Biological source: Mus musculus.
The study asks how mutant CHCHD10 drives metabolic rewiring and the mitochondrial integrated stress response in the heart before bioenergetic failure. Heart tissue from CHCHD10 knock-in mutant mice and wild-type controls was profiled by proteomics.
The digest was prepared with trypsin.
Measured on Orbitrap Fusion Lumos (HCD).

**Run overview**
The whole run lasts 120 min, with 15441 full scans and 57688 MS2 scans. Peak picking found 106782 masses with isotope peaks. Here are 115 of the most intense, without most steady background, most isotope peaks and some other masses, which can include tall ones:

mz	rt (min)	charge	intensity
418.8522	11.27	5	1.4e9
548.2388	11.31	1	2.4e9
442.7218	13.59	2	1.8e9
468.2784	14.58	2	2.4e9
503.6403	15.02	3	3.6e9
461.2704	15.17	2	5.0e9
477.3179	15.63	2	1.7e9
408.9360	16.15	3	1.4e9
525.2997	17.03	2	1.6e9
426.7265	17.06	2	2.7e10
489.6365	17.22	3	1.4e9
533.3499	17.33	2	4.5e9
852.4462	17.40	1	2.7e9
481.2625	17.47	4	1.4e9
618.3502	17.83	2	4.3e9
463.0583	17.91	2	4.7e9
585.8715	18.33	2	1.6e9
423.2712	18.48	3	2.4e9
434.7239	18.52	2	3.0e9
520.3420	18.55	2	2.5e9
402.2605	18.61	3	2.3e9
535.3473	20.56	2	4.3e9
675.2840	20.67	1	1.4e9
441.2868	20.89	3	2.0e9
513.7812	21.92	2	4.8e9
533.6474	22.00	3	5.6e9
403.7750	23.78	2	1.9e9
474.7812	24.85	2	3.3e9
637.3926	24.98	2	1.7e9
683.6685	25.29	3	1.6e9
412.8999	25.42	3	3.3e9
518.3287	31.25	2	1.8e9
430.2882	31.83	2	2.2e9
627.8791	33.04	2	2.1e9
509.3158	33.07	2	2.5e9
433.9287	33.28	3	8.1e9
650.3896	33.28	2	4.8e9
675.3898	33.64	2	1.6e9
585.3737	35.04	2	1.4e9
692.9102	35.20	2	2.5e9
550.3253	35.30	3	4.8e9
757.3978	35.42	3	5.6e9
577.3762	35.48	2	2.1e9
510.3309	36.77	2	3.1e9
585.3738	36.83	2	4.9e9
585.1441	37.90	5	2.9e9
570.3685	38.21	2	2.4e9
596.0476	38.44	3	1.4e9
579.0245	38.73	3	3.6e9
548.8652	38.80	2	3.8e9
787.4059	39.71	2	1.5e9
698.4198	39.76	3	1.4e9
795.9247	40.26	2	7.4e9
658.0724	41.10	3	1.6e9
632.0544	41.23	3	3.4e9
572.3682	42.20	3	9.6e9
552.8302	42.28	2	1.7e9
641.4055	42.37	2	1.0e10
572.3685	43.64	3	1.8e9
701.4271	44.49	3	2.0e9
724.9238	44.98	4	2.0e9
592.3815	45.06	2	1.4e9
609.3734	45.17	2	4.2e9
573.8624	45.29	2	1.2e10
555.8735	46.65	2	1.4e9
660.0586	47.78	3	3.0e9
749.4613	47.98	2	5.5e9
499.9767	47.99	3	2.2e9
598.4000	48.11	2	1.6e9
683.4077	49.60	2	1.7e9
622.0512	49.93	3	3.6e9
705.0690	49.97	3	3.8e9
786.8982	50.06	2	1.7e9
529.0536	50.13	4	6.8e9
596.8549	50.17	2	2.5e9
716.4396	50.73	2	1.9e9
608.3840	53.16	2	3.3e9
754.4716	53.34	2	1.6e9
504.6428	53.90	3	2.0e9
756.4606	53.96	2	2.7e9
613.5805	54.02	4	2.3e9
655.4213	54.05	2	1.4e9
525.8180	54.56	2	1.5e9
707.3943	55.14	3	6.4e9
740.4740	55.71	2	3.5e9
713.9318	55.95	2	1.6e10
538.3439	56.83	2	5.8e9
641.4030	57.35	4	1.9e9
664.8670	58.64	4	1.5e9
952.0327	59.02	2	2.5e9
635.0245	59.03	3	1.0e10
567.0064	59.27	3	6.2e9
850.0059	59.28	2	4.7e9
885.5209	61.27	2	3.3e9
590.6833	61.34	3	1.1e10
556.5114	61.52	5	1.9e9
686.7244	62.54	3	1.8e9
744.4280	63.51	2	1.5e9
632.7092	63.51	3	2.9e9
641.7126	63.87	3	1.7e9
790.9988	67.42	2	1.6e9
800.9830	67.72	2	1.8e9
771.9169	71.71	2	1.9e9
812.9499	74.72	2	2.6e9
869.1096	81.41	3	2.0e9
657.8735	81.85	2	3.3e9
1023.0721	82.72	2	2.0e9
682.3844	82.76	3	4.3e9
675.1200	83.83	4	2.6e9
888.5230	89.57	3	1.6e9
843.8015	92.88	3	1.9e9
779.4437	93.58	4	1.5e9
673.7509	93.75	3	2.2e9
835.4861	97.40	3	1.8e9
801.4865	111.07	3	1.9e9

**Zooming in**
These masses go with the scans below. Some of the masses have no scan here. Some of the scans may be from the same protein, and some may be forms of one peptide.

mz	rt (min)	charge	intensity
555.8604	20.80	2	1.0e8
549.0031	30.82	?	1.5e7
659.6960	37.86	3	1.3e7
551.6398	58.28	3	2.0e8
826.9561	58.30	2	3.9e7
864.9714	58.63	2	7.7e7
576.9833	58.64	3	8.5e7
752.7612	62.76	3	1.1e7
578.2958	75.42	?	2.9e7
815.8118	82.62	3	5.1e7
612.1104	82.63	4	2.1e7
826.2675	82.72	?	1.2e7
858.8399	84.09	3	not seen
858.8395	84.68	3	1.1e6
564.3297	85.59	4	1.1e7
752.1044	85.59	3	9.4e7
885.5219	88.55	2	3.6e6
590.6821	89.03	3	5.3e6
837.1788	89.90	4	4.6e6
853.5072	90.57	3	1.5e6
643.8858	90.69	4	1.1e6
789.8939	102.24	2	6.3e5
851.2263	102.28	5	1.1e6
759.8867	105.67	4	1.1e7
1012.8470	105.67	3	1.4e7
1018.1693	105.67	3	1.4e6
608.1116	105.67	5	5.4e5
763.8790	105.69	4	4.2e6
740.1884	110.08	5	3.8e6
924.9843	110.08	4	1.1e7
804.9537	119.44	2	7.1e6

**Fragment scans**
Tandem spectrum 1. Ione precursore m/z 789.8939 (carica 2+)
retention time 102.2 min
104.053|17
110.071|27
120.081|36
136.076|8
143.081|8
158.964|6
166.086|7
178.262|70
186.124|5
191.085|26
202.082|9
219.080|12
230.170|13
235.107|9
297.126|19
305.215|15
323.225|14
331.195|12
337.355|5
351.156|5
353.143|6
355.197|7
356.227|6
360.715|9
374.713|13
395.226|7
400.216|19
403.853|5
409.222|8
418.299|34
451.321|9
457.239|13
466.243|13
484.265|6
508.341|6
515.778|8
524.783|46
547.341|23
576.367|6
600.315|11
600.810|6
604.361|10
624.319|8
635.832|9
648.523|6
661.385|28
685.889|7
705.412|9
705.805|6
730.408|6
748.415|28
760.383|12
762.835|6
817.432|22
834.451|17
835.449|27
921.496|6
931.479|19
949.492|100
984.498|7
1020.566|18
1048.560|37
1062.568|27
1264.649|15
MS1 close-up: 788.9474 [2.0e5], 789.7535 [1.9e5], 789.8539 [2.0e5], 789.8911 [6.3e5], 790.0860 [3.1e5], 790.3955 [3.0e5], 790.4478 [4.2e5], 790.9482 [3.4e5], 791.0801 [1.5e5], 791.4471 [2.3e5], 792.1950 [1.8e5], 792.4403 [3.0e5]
Peaks accounted for: 949.49 b7 | 1048.56 b8 | 120.08 imm F | 418.30 b1 | 748.42 b5 | 661.39 b4 | 835.45 b6 | 191.09 SM-CO internal | 547.34 b2 | 817.43 b6-H2O | 297.13 y2 | 931.48 b7-H2O | 1020.57 a8 | 104.05 imm M | 1264.65 b10-H2O | 305.22 cleaved tag | 219.08 SM internal | 604.36 b3 | 202.08 SN internal | 235.11 FS internal | 166.09 y1 | 921.50 a7 | 576.37 a3 | 730.41 b5-H2O
Rank 1: [TMTpro]-IEGGSSNVFSMF
Posterior probability: 99%
Could also be: -
From: Myosin regulatory light chain 2, ventricular/cardiac muscle isoform (Myl2, P51667)

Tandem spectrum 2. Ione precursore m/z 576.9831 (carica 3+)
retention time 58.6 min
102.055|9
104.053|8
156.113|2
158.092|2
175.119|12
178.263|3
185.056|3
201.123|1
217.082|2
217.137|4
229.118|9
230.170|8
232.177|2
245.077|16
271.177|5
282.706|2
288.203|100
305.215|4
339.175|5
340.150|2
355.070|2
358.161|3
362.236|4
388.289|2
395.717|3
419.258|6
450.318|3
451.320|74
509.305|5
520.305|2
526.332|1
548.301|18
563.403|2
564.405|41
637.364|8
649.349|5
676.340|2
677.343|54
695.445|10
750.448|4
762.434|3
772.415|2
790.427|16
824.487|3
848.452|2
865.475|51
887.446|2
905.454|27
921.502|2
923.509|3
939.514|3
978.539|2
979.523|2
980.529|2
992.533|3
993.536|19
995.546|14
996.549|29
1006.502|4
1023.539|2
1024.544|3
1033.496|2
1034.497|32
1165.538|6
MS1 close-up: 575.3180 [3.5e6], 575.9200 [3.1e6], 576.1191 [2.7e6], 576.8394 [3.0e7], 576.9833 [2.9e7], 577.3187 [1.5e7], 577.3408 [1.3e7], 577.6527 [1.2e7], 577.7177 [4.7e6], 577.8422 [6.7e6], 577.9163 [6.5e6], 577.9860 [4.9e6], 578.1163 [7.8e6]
Peaks accounted for: 451.32 y1 | 677.34 b3 | 564.41 y2 | 1034.50 b6 | 905.45 b5 | 548.30 b2 | 790.43 b4 | 245.08 DE internal | 695.45 y3 | 229.12 ID internal | 102.06 imm E | 104.05 imm M | 1165.54 b7 | 419.26 b1 | 649.35 a3 | 305.22 cleaved tag | 1006.50 a6 | 358.16 EID internal | 824.49 y4 | 939.51 y5 | 762.43 a4 | 772.42 b4-H2O | 217.08 DE-CO internal | 340.15 EID-H2O internal | 282.71 y2^2 | 887.45 b5-H2O | 520.31 a2 | 921.50 y5-H2O | 201.12 ID-CO internal
Rank 1: [TMTpro]-NEEIDEMIK[TMTpro]
Posterior probability: 99%
Could also be: -
From: Myosin regulatory light chain 2, ventricular/cardiac muscle isoform (Myl2, P51667)

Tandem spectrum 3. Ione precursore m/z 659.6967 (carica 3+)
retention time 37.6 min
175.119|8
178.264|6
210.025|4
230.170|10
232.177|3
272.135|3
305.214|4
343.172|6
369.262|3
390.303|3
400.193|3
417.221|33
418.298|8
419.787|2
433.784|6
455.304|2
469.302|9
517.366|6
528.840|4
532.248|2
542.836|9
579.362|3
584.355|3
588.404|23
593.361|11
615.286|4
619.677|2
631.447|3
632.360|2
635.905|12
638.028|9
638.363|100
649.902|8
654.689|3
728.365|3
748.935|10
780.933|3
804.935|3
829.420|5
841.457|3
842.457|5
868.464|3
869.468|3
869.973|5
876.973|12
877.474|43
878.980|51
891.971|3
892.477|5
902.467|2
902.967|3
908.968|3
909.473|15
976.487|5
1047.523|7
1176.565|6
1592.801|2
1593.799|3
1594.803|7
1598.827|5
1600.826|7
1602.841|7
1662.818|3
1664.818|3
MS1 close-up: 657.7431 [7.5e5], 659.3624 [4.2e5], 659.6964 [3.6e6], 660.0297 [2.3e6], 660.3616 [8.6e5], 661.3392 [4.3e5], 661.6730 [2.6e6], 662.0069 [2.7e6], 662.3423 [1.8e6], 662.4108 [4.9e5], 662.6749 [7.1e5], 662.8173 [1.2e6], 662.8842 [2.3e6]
Peaks accounted for: 638.36 prec-CH4SO^3 | 417.22 y3 | 593.36 b5^2 | 469.30 b3^2 | 542.84 b4^2 | 175.12 y1 | 649.90 b6^2 | 1047.52 y9-CH4SO | 433.78 b2^2 | 1176.57 y10-CH4SO | 829.42 y7-CH4SO | 976.49 y8-CH4SO | 305.21 cleaved tag | 615.29 y5-CH4SO | 369.26 b1^2 | 728.37 y6-CH4SO | 584.36 b5-H2O^2 | 400.19 y3-NH3 | 272.14 y2-NH3 | 780.93 b8^2 | 532.25 y4
Rank 1: [TMTpro]-K[TMTpro]EAFTIM[Oxidation]DQNR
Posterior probability: 99%
Could also be: -
From: Myosin regulatory light chain 2, ventricular/cardiac muscle isoform (Myl2, P51667) (or a close relative)

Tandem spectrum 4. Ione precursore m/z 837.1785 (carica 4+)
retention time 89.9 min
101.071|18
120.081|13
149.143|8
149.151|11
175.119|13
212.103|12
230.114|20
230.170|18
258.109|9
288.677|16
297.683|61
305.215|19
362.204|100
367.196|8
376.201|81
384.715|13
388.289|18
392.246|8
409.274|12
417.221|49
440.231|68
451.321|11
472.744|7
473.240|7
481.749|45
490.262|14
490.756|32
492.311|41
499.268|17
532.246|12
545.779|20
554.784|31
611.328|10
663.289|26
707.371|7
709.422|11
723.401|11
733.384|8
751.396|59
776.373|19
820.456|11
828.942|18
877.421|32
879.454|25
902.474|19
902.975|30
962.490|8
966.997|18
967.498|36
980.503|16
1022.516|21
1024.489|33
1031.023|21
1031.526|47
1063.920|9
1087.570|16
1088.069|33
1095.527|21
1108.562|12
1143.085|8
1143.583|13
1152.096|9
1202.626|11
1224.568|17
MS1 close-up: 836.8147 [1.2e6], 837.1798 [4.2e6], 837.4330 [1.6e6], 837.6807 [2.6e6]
Against scan 3, the neutral mass is about 1368.62 Da heavier. Shared peaks include that scan's y1, y3 and y4.
Peaks accounted for: 751.40 b4-CH4SO | 417.22 y3 | 1031.53 y14^2 M+1 | 967.50 y13^2 M+1 | 1024.49 y8 | 1088.07 y15^2 M+1 | 877.42 y7 | 902.98 y12^2 M+1 | 663.29 y5 | 879.45 b5-CH4SO | 1095.53 y9 | 1022.52 y14-NH3^2 | 1031.02 y14^2 | 305.22 cleaved tag | 776.37 y6 | 902.47 y12^2 | 101.07 imm Q | 967.00 y13^2 | 828.94 y11^2 | 1224.57 y10 | 1087.57 y15^2 | 980.50 b6-CH4SO | 1143.58 y16-NH3^2 M+1 | 120.08 imm F | 175.12 y1 | 1108.56 b7-CH4SO | 532.25 y4 | 709.42 EFK[TMTpro] internal | 392.25 b1 | 1143.09 y16-NH3^2
Rank 1: [TMTpro]-SM[Oxidation]FEQTQIQEFK[TMTpro]EAFTIMDQNR
Posterior probability: 99%
Could also be: -
From: Myosin regulatory light chain 2, ventricular/cardiac muscle isoform (Myl2, P51667)

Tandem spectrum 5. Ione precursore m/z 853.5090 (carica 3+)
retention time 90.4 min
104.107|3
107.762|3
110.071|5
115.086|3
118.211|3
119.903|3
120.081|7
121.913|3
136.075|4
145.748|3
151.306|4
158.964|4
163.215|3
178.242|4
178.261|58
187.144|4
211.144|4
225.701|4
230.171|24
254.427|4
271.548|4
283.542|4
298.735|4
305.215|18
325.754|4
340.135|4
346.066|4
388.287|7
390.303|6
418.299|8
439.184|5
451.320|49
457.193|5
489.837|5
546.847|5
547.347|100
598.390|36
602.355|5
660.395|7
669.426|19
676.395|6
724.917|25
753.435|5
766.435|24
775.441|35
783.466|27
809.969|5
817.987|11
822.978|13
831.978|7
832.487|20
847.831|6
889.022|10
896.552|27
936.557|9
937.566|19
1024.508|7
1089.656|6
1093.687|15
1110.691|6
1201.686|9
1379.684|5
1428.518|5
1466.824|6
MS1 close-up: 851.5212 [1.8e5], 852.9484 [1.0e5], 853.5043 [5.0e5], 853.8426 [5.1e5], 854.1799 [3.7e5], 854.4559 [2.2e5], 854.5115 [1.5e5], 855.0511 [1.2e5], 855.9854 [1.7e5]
Peaks accounted for: 547.35 b5^2 | 451.32 y1 | 598.39 y2 | 775.44 b9^2 | 783.47 y4 | 896.55 y5 | 724.92 b8^2 | 766.44 y4-NH3 | 669.43 y3 | 305.22 cleaved tag | 1093.69 b5 | 822.98 b10-H2O^2 | 418.30 b1 | 120.08 imm F | 831.98 b10^2 | 660.40 b7^2 | 1110.69 y7 | 390.30 a1 | 847.83 prec-NH3^3 | 676.40 K[TMTpro]GAD internal | 457.19 PEET internal | 489.84 b4^2
Rank 1: [TMTpro]-LK[TMTpro]GADPEETILNAFK[TMTpro]
Posterior probability: 99%
Could also be: -
From: Myosin regulatory light chain 2, ventricular/cardiac muscle isoform (Myl2, P51667)

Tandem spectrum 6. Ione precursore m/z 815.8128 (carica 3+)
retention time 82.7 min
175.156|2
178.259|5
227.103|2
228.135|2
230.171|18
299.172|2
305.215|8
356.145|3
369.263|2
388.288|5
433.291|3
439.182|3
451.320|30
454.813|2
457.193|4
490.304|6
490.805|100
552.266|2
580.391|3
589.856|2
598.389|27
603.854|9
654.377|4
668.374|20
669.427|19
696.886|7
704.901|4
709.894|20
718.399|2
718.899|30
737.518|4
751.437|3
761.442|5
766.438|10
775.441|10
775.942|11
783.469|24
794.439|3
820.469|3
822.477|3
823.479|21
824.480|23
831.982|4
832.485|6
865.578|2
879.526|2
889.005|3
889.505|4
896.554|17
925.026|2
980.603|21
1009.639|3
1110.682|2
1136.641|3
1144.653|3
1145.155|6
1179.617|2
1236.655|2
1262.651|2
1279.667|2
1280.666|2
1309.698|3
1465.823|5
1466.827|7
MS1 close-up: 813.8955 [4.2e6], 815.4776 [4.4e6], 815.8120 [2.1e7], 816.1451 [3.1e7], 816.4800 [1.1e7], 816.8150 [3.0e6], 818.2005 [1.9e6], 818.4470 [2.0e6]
Relative to scan 5, this peptide measures about 113.09 Da lighter. The peaks in common include that scan's y1, y2, y3, y4, y5 and y7. Moved by the same mass, divided by the ion's charge: scan 5's b4^2 to 433.29 (b3^2 here), b5 to 980.60 (b4 here), b5^2 to 490.81 (b4^2 here), b7^2 to 603.85 (b6^2 here), b8^2 to 668.37 (b7^2 here).
Peaks accounted for: 490.81 b4^2 | 718.90 b8^2 | 451.32 y1 | 598.39 y2 | 783.47 y4 | 980.60 b4 | 668.37 b7^2 | 709.89 b8-H2O^2 | 669.43 y3 | 896.55 y5 | 775.94 b9^2 M+1 | 766.44 y4-NH3 | 775.44 b9^2 | 603.85 b6^2 | 305.22 cleaved tag | 1466.83 y10 M+1 | 832.49 b10^2 M+1 | 1465.82 y10 | 889.51 b11^2 M+1 | 737.52 b1 | 831.98 b10^2 | 457.19 PEET internal | 356.15 PEE internal | 889.01 b11^2 | 1009.64 y6 | 433.29 b3^2 | 1110.68 y7 | 369.26 b1^2 | 865.58 b3 | 228.14 LN internal | 227.10 PE internal | 299.17 LNA internal | 879.53 y5-NH3
Rank 1: [TMTpro]-K[TMTpro]GADPEETILNAFK[TMTpro]
Posterior probability: 99%
Could also be: -
From: Myosin regulatory light chain 2, ventricular/cardiac muscle isoform (Myl2, P51667)

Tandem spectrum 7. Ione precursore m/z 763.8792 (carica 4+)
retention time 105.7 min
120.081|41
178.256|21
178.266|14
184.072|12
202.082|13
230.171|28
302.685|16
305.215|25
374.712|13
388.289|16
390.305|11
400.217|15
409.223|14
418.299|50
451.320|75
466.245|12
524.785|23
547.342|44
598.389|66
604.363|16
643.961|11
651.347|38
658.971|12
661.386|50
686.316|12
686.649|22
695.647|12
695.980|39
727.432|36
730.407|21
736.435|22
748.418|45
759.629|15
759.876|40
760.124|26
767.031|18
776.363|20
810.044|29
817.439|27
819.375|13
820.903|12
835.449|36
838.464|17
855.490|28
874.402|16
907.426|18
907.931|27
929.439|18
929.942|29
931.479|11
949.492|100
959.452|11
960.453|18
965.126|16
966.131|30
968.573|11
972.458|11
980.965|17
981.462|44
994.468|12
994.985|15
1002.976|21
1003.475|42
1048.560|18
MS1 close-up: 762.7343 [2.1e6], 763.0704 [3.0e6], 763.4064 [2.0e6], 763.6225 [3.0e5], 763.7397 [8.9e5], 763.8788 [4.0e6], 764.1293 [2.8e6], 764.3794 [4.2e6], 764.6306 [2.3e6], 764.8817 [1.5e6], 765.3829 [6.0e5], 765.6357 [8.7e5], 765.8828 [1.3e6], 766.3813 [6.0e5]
Compared with scan 1, the neutral mass is about 1473.71 Da heavier. Recurring here: scan 1's b1, b2, b3, b4, b5, b6, b7 and b8.
Peaks accounted for: 949.49 b7 | 451.32 y1 | 598.39 y2 | 418.30 b1 | 661.39 b4 | 748.42 b5 | 547.34 b2 | 1003.48 y13^2 M+1 | 120.08 imm F | 759.88 prec-NH3^4 M+1 | 727.43 y3 | 835.45 b6 | 929.94 y12^2 M+1 | 855.49 y4 | 817.44 b6-H2O | 760.12 prec-NH3^4 M+2 | 305.22 cleaved tag | 730.41 b5-H2O | 1002.98 y13^2 | 929.44 y12^2 | 1048.56 b8 | 838.46 y4-NH3 | 604.36 b3 | 759.63 prec-NH3^4 | 202.08 SN internal | 994.47 y13-NH3^2 | 184.07 SN-H2O internal | 390.31 a1 | 931.48 b7-H2O | 968.57 y5
Rank 1: [TMTpro]-IEGGSSNVFSMFEQTQIQEFK[TMTpro] with a calcium ion in place of two protons (+37.947 Da); the site is not settled
Posterior probability: 90%
Could also be: -
From: Myosin regulatory light chain 2, ventricular/cardiac muscle isoform (Myl2, P51667)

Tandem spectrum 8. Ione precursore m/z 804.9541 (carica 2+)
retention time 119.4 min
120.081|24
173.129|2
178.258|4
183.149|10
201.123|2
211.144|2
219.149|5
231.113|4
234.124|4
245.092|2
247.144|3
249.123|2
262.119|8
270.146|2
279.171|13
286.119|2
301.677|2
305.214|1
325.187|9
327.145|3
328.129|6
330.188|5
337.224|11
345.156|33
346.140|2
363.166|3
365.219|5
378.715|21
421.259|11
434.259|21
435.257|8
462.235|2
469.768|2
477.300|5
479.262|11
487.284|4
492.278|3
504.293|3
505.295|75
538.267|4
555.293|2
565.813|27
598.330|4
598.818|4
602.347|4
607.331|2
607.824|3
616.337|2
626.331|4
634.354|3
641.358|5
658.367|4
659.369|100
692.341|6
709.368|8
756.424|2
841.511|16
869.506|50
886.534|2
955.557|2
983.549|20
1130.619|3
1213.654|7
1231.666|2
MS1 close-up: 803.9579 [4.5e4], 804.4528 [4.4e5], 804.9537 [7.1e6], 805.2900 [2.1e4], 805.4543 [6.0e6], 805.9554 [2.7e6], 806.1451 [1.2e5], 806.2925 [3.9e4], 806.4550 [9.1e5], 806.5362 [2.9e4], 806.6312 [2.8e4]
Peaks accounted for: 659.37 b4 | 505.30 b2 | 869.51 b6 | 345.16 NFT-H2O internal | 120.08 imm F | 434.26 b1 | 983.55 b7 | 841.51 a6 | 279.17 y2 | 479.26 PGPIN internal | 183.15 PI-CO internal | 325.19 PIN internal | 262.12 NF internal | 1213.65 b9-H2O | 477.30 a2 | 219.15 VF-CO internal | 641.36 b4-H2O | 365.22 PGPI internal | 231.11 FT-H2O internal | 602.35 b3 | 487.28 b2-H2O | 626.33 PGPINF internal | 234.12 NF-CO internal | 1130.62 b8 | 247.14 VF internal | 363.17 NFT internal | 756.42 b5 | 1231.67 b9 | 462.24 NFTV internal | 173.13 TV-CO internal | 201.12 TV internal | 211.14 PI internal | 955.56 a7 | 249.12 FT internal | 305.21 cleaved tag
Rank 1: [TMTpro]-EAPGPINFTVFL
Posterior probability: 99%
Could also be: -
From: Myosin regulatory light chain 2, ventricular/cardiac muscle isoform (Myl2, P51667) (or a close relative)

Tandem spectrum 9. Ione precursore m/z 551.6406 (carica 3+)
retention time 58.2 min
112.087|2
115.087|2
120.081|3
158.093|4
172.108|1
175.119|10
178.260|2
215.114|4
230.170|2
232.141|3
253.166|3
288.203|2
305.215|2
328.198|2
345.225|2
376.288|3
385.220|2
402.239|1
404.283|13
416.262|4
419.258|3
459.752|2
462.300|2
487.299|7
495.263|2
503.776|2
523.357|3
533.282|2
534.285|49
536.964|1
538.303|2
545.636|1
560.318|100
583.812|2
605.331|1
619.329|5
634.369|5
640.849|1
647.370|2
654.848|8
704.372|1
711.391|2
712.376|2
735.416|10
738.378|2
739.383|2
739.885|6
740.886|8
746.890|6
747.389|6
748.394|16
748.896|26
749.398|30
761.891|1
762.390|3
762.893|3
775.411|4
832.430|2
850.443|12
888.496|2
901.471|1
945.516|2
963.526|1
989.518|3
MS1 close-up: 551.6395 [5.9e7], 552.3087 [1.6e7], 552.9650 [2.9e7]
Peaks accounted for: 560.32 y10^2 | 534.29 b2 | 850.44 y8 | 735.42 y7 | 175.12 y1 | 654.85 b9^2 | 487.30 y5 | 619.33 b8^2 | 634.37 y6 | 158.09 y1-NH3 | 215.11 y2-NH3 | 416.26 y4 | 989.52 y9-NH3 | 419.26 b1 | 232.14 y2 | 120.08 imm F | 459.75 b5^2 | 305.22 cleaved tag | 328.20 y3-NH3 | 345.23 y3 | 711.39 b10^2 | 495.26 y9-NH3^2 | 583.81 b7^2 | 385.22 DLR internal | 647.37 b3 | 503.78 y9^2 | 112.09 imm R-NH3 | 832.43 y8-H2O | 901.47 b5-NH3 | 545.64 prec-H2O^3 | 402.24 b4^2
Rank 1: [TMTpro]-NDLRDTFAALGR
Posterior probability: 99%
Could also be: -
From: Myosin regulatory light chain 2, ventricular/cardiac muscle isoform (Myl2, P51667)

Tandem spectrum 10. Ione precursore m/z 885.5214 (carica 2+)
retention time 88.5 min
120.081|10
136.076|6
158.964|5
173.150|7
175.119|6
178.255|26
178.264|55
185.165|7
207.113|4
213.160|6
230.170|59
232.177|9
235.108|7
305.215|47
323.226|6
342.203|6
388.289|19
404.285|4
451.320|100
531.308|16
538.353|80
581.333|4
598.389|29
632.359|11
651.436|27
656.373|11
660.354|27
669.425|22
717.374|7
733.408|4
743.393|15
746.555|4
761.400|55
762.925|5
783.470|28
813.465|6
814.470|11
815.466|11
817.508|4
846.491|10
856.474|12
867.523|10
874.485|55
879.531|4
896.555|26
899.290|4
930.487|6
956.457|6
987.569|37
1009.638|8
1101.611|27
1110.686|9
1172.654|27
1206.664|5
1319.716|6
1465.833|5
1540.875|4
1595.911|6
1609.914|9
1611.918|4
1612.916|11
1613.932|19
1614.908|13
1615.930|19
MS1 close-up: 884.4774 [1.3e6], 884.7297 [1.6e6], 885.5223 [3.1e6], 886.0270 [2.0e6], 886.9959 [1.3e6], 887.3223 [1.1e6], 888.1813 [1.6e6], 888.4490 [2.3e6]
Compared with scan 6, this peptide measures about 675.39 Da lighter. Shared peaks include scan 6's y1, y2, y3, y4, y5, y6 and y7.
Peaks accounted for: 451.32 y1 | 874.49 b5 | 761.40 b4 | 305.22 cleaved tag | 987.57 b6 | 598.39 y2 | 783.47 y4 | 1172.65 b8 | 660.35 b3 | 1101.61 b7 | 896.56 y5 | 669.43 y3 | 531.31 b2 | 743.39 b4-H2O | 856.47 b5-H2O | 632.36 a3 | 120.08 imm F | 846.49 a5 | 1110.69 y7 | 1009.64 y6 | 1319.72 b9 | 733.41 a4 | 879.53 y5-NH3
Rank 1: [TMTpro]-PEETILNAFK[TMTpro]
Posterior probability: 99%
Could also be: -
From: Myosin regulatory light chain 2, ventricular/cardiac muscle isoform (Myl2, P51667)

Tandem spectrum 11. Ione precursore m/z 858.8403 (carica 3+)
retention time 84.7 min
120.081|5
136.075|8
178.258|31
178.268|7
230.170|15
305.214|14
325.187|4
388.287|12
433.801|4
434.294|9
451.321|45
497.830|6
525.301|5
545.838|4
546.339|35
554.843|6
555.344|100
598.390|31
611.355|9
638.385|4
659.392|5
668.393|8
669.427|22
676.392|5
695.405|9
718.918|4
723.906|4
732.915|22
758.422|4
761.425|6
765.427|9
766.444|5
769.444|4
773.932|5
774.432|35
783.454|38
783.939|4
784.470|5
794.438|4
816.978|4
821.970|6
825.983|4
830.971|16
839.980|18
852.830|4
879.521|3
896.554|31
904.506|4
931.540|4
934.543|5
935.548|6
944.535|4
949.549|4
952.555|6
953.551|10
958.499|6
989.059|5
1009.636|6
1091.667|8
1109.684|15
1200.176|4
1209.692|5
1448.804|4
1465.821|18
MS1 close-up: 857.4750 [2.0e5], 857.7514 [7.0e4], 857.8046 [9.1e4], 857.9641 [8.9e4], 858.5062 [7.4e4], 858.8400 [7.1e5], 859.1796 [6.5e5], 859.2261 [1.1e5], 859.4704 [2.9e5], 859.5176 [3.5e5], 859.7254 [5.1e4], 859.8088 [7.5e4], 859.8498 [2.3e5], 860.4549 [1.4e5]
Peaks accounted for: -
Rank 1: unassigned

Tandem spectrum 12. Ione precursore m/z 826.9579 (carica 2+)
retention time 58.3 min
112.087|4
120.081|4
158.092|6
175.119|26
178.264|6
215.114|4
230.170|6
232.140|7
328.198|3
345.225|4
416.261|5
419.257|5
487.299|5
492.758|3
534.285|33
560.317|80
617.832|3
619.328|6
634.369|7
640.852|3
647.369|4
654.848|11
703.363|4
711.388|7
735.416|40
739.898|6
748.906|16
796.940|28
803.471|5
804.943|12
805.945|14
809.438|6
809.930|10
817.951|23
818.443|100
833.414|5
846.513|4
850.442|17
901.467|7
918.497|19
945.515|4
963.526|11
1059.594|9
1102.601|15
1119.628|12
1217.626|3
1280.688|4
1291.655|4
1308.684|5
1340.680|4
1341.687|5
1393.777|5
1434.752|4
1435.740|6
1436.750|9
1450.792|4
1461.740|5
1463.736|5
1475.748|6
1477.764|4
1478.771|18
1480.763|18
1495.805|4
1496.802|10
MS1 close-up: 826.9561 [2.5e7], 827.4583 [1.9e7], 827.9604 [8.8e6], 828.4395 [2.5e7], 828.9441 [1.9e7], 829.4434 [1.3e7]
Same neutral mass as scan 9, in a different charge state and at about the same time. Shared peaks include that scan's y2, y3, y4, y5, y6, y7, y8 and y10^2.
Peaks accounted for: 818.44 prec-NH3^2 | 560.32 y10^2 | 735.42 y7 | 534.29 b2 | 175.12 y1 | 817.95 prec-H2O^2 | 918.50 b5 | 850.44 y8 | 1102.60 y10-NH3 | 1119.63 y10 | 654.85 b9^2 | 634.37 y6 | 711.39 b10^2 | 901.47 b5-NH3 | 232.14 y2 | 619.33 b8^2 | 739.90 b11^2 | 158.09 y1-NH3 | 833.41 y8-NH3 | 1308.68 b9 | 487.30 y5 | 416.26 y4 | 419.26 b1 | 803.47 b4 | 112.09 imm R-NH3 | 215.11 y2-NH3 | 647.37 b3 | 120.08 imm F | 345.23 y3 | 1291.66 b9-NH3 | 1280.69 a9 | 617.83 y11^2 | 328.20 y3-NH3 | 1217.63 y11-NH3
Rank 1: [TMTpro]-NDLRDTFAALGR
Posterior probability: 99%
Could also be: -
From: Myosin regulatory light chain 2, ventricular/cardiac muscle isoform (Myl2, P51667)

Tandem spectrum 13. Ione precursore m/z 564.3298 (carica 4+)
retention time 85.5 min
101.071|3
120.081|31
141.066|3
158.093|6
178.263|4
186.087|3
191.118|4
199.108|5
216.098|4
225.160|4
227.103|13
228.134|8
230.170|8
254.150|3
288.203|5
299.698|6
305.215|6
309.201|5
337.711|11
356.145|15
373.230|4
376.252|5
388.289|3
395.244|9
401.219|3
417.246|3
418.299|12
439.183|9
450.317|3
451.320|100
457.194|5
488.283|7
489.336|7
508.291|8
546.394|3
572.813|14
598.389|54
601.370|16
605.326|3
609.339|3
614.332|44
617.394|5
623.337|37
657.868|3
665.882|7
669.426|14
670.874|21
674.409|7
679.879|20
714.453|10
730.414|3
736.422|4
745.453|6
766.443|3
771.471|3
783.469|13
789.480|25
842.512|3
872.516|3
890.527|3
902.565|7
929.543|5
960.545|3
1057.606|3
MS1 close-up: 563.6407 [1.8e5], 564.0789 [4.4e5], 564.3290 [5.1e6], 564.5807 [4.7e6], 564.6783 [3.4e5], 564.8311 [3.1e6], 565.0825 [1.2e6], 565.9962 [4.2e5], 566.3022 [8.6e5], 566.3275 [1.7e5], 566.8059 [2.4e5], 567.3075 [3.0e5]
Relative to scan 5, the neutral mass is about 304.22 Da lighter. Recurring here: scan 5's y1, y2, y3 and y4. Shifted by that mass, divided by the ion's charge: scan 5's b5 to 789.48, b5^2 to 395.24, b7^2 to 508.29, b8^2 to 572.81, b9^2 to 623.34.
Peaks accounted for: 451.32 y1 | 598.39 y2 | 614.33 b9-H2O^2 | 623.34 b9^2 | 120.08 imm F | 789.48 b5 | 670.87 b10-H2O^2 | 679.88 b10^2 | 356.15 PEE internal | 572.81 b8^2 | 669.43 y3 | 227.10 PE internal | 783.47 y4 | 395.24 b5^2 | 508.29 b7^2 | 228.13 LN internal | 158.09 NA-CO internal | 299.70 y2^2 | 305.22 cleaved tag | 457.19 PEET internal | 199.11 PE-CO internal | 736.42 b11^2 | 771.47 b5-H2O | 186.09 NA internal | 546.39 b2 | 766.44 y4-NH3
Rank 1: LK[TMTpro]GADPEETILNAFK[TMTpro]
Posterior probability: 99%
Could also be: -
From: Myosin regulatory light chain 2, ventricular/cardiac muscle isoform (Myl2, P51667)

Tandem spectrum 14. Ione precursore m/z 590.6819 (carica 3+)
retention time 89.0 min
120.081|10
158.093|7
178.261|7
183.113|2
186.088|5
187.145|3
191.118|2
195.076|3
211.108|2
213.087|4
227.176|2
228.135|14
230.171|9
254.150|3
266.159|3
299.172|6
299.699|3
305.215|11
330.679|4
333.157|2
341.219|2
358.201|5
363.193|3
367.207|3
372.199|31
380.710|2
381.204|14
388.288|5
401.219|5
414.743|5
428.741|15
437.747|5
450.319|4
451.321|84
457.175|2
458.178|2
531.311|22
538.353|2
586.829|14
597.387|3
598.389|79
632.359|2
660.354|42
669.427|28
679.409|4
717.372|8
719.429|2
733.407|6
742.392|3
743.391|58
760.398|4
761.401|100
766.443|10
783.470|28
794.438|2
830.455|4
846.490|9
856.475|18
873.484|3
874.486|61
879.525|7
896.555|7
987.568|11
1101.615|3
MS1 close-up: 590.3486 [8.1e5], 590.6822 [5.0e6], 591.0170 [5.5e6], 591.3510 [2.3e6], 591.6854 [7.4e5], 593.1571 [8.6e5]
The same neutral mass as scan 10, at another charge and at about the same time. Shared peaks include scan 10's b5, b6, b7, y1, y2, y3, y4 and y5.
Peaks accounted for: 761.40 b4 | 451.32 y1 | 598.39 y2 | 874.49 b5 | 743.39 b4-H2O | 660.35 b3 | 669.43 y3 | 783.47 y4 | 531.31 b2 | 856.48 b5-H2O | 228.14 LN internal | 987.57 b6 | 305.22 cleaved tag | 766.44 y4-NH3 | 120.08 imm F | 846.49 a5 | 158.09 NA-CO internal | 879.53 y5-NH3 | 896.56 y5 | 733.41 a4 | 299.17 LNA internal | 186.09 NA internal | 299.70 y2^2 | 1101.62 b7 | 632.36 a3 | 227.18 IL internal | 341.22 ILN internal | 333.16 NAF internal
Rank 1: [TMTpro]-PEETILNAFK[TMTpro]
Posterior probability: 99%
Could also be: -
From: Myosin regulatory light chain 2, ventricular/cardiac muscle isoform (Myl2, P51667)

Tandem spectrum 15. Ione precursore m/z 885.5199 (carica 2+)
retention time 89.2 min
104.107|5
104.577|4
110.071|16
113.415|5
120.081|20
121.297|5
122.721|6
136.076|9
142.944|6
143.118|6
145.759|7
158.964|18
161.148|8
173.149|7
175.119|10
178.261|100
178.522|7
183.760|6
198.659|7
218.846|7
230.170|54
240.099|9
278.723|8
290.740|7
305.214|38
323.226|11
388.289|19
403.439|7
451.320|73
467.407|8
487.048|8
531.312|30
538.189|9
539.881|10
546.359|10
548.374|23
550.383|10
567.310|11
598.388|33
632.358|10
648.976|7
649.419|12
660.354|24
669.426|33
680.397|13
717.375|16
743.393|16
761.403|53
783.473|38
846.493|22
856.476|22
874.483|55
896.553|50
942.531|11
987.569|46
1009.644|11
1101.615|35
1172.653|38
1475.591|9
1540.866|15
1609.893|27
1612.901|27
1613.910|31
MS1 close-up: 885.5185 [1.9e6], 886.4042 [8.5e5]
Same neutral mass as scan 14, at another charge and at about the same time. Shared peaks include scan 14's b5, b6, b7, y1, y2, y3, y4 and y5.
Peaks accounted for: 451.32 y1 | 874.48 b5 | 761.40 b4 | 896.55 y5 | 987.57 b6 | 783.47 y4 | 1172.65 b8 | 305.21 cleaved tag | 1101.62 b7 | 669.43 y3 | 598.39 y2 | 531.31 b2 | 660.35 b3 | 856.48 b5-H2O | 846.49 a5 | 120.08 imm F | 743.39 b4-H2O | 1009.64 y6 | 632.36 a3
Rank 1: [TMTpro]-PEETILNAFK[TMTpro]
Posterior probability: 99%
Could also be: -
From: Myosin regulatory light chain 2, ventricular/cardiac muscle isoform (Myl2, P51667)

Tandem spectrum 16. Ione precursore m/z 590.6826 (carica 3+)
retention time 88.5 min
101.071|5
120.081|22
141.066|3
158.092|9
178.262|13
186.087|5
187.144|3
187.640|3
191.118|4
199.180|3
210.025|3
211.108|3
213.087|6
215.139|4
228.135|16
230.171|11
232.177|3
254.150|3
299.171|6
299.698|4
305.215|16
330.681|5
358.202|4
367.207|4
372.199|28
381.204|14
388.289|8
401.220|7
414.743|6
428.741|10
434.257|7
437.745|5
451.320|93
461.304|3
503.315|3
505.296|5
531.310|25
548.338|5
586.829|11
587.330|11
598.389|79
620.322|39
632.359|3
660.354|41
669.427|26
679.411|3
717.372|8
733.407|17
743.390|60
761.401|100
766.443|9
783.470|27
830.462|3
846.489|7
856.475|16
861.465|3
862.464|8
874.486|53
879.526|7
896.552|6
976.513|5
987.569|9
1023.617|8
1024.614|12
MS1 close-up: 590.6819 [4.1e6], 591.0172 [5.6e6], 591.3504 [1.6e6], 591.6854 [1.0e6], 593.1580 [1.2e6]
Same neutral mass as scan 15, in a different charge state. Recurring here: scan 15's b4, b5, b6, y1, y2, y3, y4 and y5.
Peaks accounted for: 761.40 b4 | 451.32 y1 | 598.39 y2 | 743.39 b4-H2O | 874.49 b5 | 660.35 b3 | 783.47 y4 | 669.43 y3 | 531.31 b2 | 120.08 imm F | 733.41 a4 | 856.48 b5-H2O | 305.22 cleaved tag | 228.14 LN internal | 987.57 b6 | 158.09 NA-CO internal | 766.44 y4-NH3 | 879.53 y5-NH3 | 846.49 a5 | 299.17 LNA internal | 896.55 y5 | 186.09 NA internal | 299.70 y2^2 | 215.14 TI internal | 632.36 a3 | 503.32 a2 | 187.14 TI-CO internal
Rank 1: [TMTpro]-PEETILNAFK[TMTpro]
Posterior probability: 98%
Could also be: -
From: Myosin regulatory light chain 2, ventricular/cardiac muscle isoform (Myl2, P51667)

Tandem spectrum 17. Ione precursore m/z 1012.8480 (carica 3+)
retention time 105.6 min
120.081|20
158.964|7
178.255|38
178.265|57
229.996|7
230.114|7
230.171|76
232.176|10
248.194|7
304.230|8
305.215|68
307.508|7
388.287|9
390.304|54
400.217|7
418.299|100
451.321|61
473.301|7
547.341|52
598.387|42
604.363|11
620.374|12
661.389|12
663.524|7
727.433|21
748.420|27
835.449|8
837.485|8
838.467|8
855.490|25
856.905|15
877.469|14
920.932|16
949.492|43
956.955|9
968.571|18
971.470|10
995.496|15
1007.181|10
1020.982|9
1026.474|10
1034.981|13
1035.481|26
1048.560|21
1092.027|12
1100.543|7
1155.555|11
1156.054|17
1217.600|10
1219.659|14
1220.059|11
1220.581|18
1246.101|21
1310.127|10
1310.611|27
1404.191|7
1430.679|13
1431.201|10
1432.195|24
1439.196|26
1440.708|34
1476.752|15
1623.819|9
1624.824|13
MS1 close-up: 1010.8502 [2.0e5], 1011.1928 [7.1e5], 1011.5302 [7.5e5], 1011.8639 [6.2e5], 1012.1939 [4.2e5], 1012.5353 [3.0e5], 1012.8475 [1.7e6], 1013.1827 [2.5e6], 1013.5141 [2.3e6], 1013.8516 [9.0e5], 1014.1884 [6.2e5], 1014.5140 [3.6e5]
Against scan 7, this peptide measures about 15.97 Da lighter. The peaks in common include that scan's b6, b7, b8, y1, y2, y3, y4 and y5.
Peaks accounted for: 418.30 b1 | 305.22 cleaved tag | 451.32 y1 | 390.30 a1 | 547.34 b2 | 949.49 b7 | 598.39 y2 | 748.42 b5 | 855.49 y4 | 1048.56 b8 | 727.43 y3 | 120.08 imm F | 968.57 y5 | 1476.75 y9 | 1624.82 y10 M+1 | 661.39 b4 | 604.36 b3 | 1310.13 y20^2 | 1007.18 prec-NH3^3 | 1623.82 y10 | 835.45 b6 | 837.49 y4-H2O | 838.47 y4-NH3 | 230.11 QT internal
Rank 1: [TMTpro]-IEGGSSNVFSMFEQTQIQEFK[TMTpro] with a sodium ion in place of a proton (+21.982 Da) (unlocalised)
Posterior probability: 90%
Could also be: -
From: Myosin regulatory light chain 2, ventricular/cardiac muscle isoform (Myl2, P51667)

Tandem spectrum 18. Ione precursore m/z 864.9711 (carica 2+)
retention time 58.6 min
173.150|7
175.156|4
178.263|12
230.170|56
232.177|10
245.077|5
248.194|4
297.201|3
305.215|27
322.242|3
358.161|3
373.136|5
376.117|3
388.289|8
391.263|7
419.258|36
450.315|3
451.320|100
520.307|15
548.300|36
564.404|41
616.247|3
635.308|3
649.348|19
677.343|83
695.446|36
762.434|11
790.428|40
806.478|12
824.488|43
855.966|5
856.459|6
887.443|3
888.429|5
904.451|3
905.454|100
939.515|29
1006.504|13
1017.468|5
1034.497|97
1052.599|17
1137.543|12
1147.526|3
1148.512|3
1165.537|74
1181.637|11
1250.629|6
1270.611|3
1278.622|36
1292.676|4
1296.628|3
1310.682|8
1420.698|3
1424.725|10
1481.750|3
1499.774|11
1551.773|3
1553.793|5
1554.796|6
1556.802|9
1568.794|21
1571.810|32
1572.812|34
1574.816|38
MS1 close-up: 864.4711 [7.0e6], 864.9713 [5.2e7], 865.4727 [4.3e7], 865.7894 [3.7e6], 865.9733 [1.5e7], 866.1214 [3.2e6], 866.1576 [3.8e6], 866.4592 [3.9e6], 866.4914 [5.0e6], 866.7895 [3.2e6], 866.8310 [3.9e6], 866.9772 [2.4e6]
Same neutral mass as scan 2, in a different charge state and at about the same time. Shared peaks include scan 2's b5, b6, b7, y1, y2, y3, y4 and y5.
Peaks accounted for: 905.45 b5 | 451.32 y1 | 1034.50 b6 | 677.34 b3 | 1165.54 b7 | 824.49 y4 | 564.40 y2 | 790.43 b4 | 1278.62 b8 | 548.30 b2 | 695.45 y3 | 419.26 b1 | 939.52 y5 | 305.22 cleaved tag | 649.35 a3 | 1052.60 y6 | 520.31 a2 | 1006.50 a6 | 1137.54 a7 | 806.48 y4-H2O | 1181.64 y7 | 762.43 a4 | 1310.68 y8 | 391.26 a1 | 856.46 prec-NH3^2 | 1250.63 a8 | 245.08 DE internal | 855.97 prec-H2O^2 | 888.43 b5-NH3 | 1017.47 b6-NH3 | 1292.68 y8-H2O | 1148.51 b7-NH3 | 887.44 b5-H2O | 1147.53 b7-H2O | 358.16 EID internal | 376.12 DEM internal
Rank 1: [TMTpro]-NEEIDEMIK[TMTpro]
Posterior probability: 99%
Could also be: -
From: Myosin regulatory light chain 2, ventricular/cardiac muscle isoform (Myl2, P51667)

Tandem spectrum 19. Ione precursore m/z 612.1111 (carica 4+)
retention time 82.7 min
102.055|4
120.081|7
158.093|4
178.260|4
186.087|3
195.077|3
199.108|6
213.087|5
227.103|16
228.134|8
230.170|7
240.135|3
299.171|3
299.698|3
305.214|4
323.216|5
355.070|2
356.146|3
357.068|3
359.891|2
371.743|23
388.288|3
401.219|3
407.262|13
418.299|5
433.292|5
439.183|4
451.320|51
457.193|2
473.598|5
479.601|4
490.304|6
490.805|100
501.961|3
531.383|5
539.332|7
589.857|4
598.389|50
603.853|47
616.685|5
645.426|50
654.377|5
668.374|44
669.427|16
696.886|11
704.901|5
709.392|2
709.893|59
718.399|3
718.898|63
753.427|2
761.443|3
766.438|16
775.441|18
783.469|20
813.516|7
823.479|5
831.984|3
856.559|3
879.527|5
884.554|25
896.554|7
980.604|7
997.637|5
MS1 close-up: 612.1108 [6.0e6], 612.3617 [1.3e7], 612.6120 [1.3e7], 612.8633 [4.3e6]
Same neutral mass as scan 6, at another charge and at about the same time. Recurring here: that scan's b8^2, b9^2, b10^2, y1, y2, y3, y4 and y5.
Peaks accounted for: 490.81 b4^2 | 718.90 b8^2 | 709.89 b8-H2O^2 | 451.32 y1 | 598.39 y2 | 603.85 b6^2 | 668.37 b7^2 | 783.47 y4 | 775.44 b9^2 | 669.43 y3 | 227.10 PE internal | 766.44 y4-NH3 | 228.13 LN internal | 896.55 y5 | 539.33 b5^2 | 980.60 b4 | 120.08 imm F | 199.11 PE-CO internal | 879.53 y5-NH3 | 433.29 b3^2 | 213.09 DP internal | 102.06 imm E | 158.09 NA-CO internal | 305.21 cleaved tag | 831.98 b10^2 | 186.09 NA internal | 299.17 LNA internal | 356.15 PEE internal | 299.70 y2^2 | 457.19 PEET internal
Rank 1: [TMTpro]-K[TMTpro]GADPEETILNAFK[TMTpro]
Posterior probability: 99%
Could also be: -
From: Myosin regulatory light chain 2, ventricular/cardiac muscle isoform (Myl2, P51667)

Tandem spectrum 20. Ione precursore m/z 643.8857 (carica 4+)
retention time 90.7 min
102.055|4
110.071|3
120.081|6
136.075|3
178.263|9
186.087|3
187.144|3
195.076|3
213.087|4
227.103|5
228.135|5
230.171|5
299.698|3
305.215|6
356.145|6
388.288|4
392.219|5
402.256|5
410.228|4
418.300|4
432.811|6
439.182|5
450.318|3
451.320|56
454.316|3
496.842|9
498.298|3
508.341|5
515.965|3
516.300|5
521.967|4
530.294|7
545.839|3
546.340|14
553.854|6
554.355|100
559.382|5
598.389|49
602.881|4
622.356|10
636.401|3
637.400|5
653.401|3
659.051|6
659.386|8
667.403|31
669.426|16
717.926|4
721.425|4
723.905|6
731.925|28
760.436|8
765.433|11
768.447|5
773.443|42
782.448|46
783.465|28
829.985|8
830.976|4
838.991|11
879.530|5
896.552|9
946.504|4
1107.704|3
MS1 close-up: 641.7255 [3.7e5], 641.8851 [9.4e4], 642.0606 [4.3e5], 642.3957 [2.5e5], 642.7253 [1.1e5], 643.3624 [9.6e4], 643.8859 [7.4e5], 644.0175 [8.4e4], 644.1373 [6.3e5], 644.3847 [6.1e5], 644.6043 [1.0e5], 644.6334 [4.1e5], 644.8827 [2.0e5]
Peaks accounted for: -
Rank 1: unknown

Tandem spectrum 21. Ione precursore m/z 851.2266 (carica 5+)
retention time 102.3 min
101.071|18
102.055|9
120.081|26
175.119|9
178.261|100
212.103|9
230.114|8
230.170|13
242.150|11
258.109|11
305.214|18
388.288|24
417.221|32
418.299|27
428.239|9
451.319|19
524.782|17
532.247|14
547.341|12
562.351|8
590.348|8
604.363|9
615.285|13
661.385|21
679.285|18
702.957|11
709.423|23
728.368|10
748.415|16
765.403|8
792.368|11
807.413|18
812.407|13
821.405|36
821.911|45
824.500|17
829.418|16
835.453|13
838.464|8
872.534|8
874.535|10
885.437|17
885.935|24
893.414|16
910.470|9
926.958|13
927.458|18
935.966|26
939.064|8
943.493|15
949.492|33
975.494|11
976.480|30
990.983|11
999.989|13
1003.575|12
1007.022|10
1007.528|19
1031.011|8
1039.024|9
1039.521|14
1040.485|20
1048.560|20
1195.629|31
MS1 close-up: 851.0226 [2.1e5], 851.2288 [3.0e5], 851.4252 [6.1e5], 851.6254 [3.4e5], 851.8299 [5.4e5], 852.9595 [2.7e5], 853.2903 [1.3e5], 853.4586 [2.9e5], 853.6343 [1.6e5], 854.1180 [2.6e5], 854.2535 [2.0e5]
Compared with scan 4, this peptide measures about 906.41 Da heavier. Recurring here: scan 4's y1, y3 and y4.
Peaks accounted for: 949.49 b7 | 417.22 y3 | 1195.63 b9 | 976.48 y8-CH4SO | 418.30 b1 | 120.08 imm F | 709.42 EFK[TMTpro] internal | 661.39 b4 | 1048.56 b8 | 1040.49 y8 | 1007.53 y14-CH4SO^2 M+1 | 679.29 y5 | 305.21 cleaved tag | 101.07 imm Q | 748.42 b5 | 893.41 y7 | 829.42 y7-CH4SO | 532.25 y4 | 1039.52 y14^2 M+1 | 835.45 b6 | 615.29 y5-CH4SO | 547.34 b2 | 792.37 y6 | 728.37 y6-CH4SO | 1007.02 y14-CH4SO^2 | 1039.02 y14^2 | 102.06 imm E | 604.36 b3 | 910.47 y12^2 | 175.12 y1 | 838.46 EFK[TMTpro]E internal
Rank 1: [TMTpro]-IEGGSSNVFSM[Oxidation]FEQTQIQEFK[TMTpro]EAFTIM[Oxidation]DQNR
Posterior probability: 99%
Could also be: -
From: Myosin regulatory light chain 2, ventricular/cardiac muscle isoform (Myl2, P51667)

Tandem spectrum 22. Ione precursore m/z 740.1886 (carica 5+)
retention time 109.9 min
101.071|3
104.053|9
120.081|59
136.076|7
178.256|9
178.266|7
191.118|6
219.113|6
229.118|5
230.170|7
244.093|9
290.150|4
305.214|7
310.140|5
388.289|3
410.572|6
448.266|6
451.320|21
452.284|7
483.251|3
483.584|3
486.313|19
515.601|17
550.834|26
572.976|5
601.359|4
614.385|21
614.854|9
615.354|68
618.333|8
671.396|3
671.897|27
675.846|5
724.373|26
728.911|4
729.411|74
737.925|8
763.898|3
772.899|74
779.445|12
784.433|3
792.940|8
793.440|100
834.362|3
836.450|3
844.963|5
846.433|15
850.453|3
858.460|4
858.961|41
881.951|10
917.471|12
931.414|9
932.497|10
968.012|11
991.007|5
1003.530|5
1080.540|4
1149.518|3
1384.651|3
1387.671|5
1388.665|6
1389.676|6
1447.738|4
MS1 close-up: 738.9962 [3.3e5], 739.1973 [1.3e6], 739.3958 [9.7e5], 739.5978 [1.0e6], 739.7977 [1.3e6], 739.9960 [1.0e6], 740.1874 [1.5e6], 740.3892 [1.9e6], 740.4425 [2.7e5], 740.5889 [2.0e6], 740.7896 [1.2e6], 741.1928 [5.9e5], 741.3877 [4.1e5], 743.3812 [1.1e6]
Peaks accounted for: 793.44 b8^2 | 772.90 y11^2 | 729.41 y3 | 615.35 b5^2 | 120.08 imm F | 858.96 b9^2 | 671.90 b6^2 | 724.37 y10^2 | 550.83 b4^2 | 614.39 y2 | 451.32 y1 | 486.31 b3^2 | 846.43 y12^2 | 917.47 y14^2 | 968.01 b11^2 | 932.50 b10^2 | 881.95 y13^2 | 104.05 imm M | 244.09 DQ internal | 452.28 b1 | 136.08 imm Y | 305.21 cleaved tag | 219.11 FA internal | 191.12 FA-CO internal | 675.85 y9^2 | 991.01 y15^2 | 229.12 ID internal | 1003.53 b12^2 | 1447.74 y10 | 290.15 FAA internal | 850.45 b9-NH3^2 | 784.43 b8-H2O^2 | 101.07 imm Q | 763.90 y11-H2O^2
Rank 1: [TMTpro]-FSK[TMTpro]EEIDQMFAAFPPDVTGNLDYK[TMTpro] and a sodium ion in place of a proton (+21.982 Da), position not fixed by the fragments
Posterior probability: 90%
Could also be: -
From: Myosin regulatory light chain 2, ventricular/cardiac muscle isoform (Myl2, P51667)

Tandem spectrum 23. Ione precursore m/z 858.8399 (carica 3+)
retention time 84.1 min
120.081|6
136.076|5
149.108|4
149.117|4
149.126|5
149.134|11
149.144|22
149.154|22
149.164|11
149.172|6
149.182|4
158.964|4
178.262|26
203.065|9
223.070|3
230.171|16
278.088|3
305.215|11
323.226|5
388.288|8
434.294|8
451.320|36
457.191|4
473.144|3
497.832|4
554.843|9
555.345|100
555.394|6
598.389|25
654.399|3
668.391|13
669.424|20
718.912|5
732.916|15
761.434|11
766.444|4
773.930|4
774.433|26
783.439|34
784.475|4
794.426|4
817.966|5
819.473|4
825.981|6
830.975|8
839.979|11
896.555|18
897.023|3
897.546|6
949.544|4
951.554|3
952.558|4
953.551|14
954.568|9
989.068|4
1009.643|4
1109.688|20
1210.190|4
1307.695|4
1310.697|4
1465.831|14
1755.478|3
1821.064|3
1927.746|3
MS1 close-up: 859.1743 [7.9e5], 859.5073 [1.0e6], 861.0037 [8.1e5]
Peaks accounted for: -
Rank 1: unknown

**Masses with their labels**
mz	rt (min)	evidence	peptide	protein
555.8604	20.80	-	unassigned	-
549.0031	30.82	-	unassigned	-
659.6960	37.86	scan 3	[TMTpro]-K[TMTpro]EAFTIM[Oxidation]DQNR	Myl2 (or a close relative)
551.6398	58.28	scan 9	[TMTpro]-NDLRDTFAALGR	Myl2
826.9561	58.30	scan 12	[TMTpro]-NDLRDTFAALGR	Myl2
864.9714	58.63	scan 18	[TMTpro]-NEEIDEMIK[TMTpro]	Myl2
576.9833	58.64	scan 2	[TMTpro]-NEEIDEMIK[TMTpro]	Myl2
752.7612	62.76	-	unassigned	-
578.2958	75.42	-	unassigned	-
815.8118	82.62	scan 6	[TMTpro]-K[TMTpro]GADPEETILNAFK[TMTpro]	Myl2
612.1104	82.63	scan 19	[TMTpro]-K[TMTpro]GADPEETILNAFK[TMTpro]	Myl2
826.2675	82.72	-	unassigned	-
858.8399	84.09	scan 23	unassigned	-
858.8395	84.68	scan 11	unassigned	-
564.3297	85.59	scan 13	LK[TMTpro]GADPEETILNAFK[TMTpro]	Myl2
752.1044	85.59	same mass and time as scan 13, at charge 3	LK[TMTpro]GADPEETILNAFK[TMTpro]	Myl2
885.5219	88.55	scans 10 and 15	[TMTpro]-PEETILNAFK[TMTpro]	Myl2
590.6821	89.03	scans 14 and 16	[TMTpro]-PEETILNAFK[TMTpro]	Myl2
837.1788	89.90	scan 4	[TMTpro]-SM[Oxidation]FEQTQIQEFK[TMTpro]EAFTIMDQNR	Myl2
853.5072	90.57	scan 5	[TMTpro]-LK[TMTpro]GADPEETILNAFK[TMTpro]	Myl2
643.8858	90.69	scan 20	unassigned	-
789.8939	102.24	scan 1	[TMTpro]-IEGGSSNVFSMF	Myl2
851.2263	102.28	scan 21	[TMTpro]-IEGGSSNVFSM[Oxidation]FEQTQIQEFK[TMTpro]EAFTIM[Oxidation]DQNR	Myl2
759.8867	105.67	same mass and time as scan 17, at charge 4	[TMTpro]-IEGGSSNVFSMFEQTQIQEFK[TMTpro] with a sodium ion in place of a proton (+21.982 Da); the site is not settled	Myl2
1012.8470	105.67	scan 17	[TMTpro]-IEGGSSNVFSMFEQTQIQEFK[TMTpro] + a sodium ion in place of a proton (+21.982 Da) (site open)	Myl2
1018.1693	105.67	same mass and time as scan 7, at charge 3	[TMTpro]-IEGGSSNVFSMFEQTQIQEFK[TMTpro], carrying a calcium ion in place of two protons (+37.947 Da) at an undetermined site	Myl2
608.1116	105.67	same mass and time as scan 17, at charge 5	[TMTpro]-IEGGSSNVFSMFEQTQIQEFK[TMTpro] with a sodium ion in place of a proton (+21.982 Da) (unlocalised)	Myl2
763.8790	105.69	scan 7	[TMTpro]-IEGGSSNVFSMFEQTQIQEFK[TMTpro] and a calcium ion in place of two protons (+37.947 Da), position not fixed by the fragments	Myl2
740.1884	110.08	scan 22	[TMTpro]-FSK[TMTpro]EEIDQMFAAFPPDVTGNLDYK[TMTpro] with a sodium ion in place of a proton (+21.982 Da); the site is not settled	Myl2
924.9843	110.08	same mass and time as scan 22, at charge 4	[TMTpro]-FSK[TMTpro]EEIDQMFAAFPPDVTGNLDYK[TMTpro] plus a sodium ion in place of a proton (+21.982 Da), site not determined	Myl2
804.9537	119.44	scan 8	[TMTpro]-EAPGPINFTVFL	Myl2 (or a close relative)

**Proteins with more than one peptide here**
- Scans 1, 2, 3, 4, 5, 6, 7, 8, 9, 10, 12, 13, 14, 15, 16, 17, 18, 19, 21 and 22: 12 peptides of Myosin regulatory light chain 2, ventricular/cardiac muscle isoform (Myl2, P51667). These scans cover residues 10-40, 47-58, 63-83, 90-104 and 130-153 of its 166 residues. 2 of the peptides could also come from a close relative.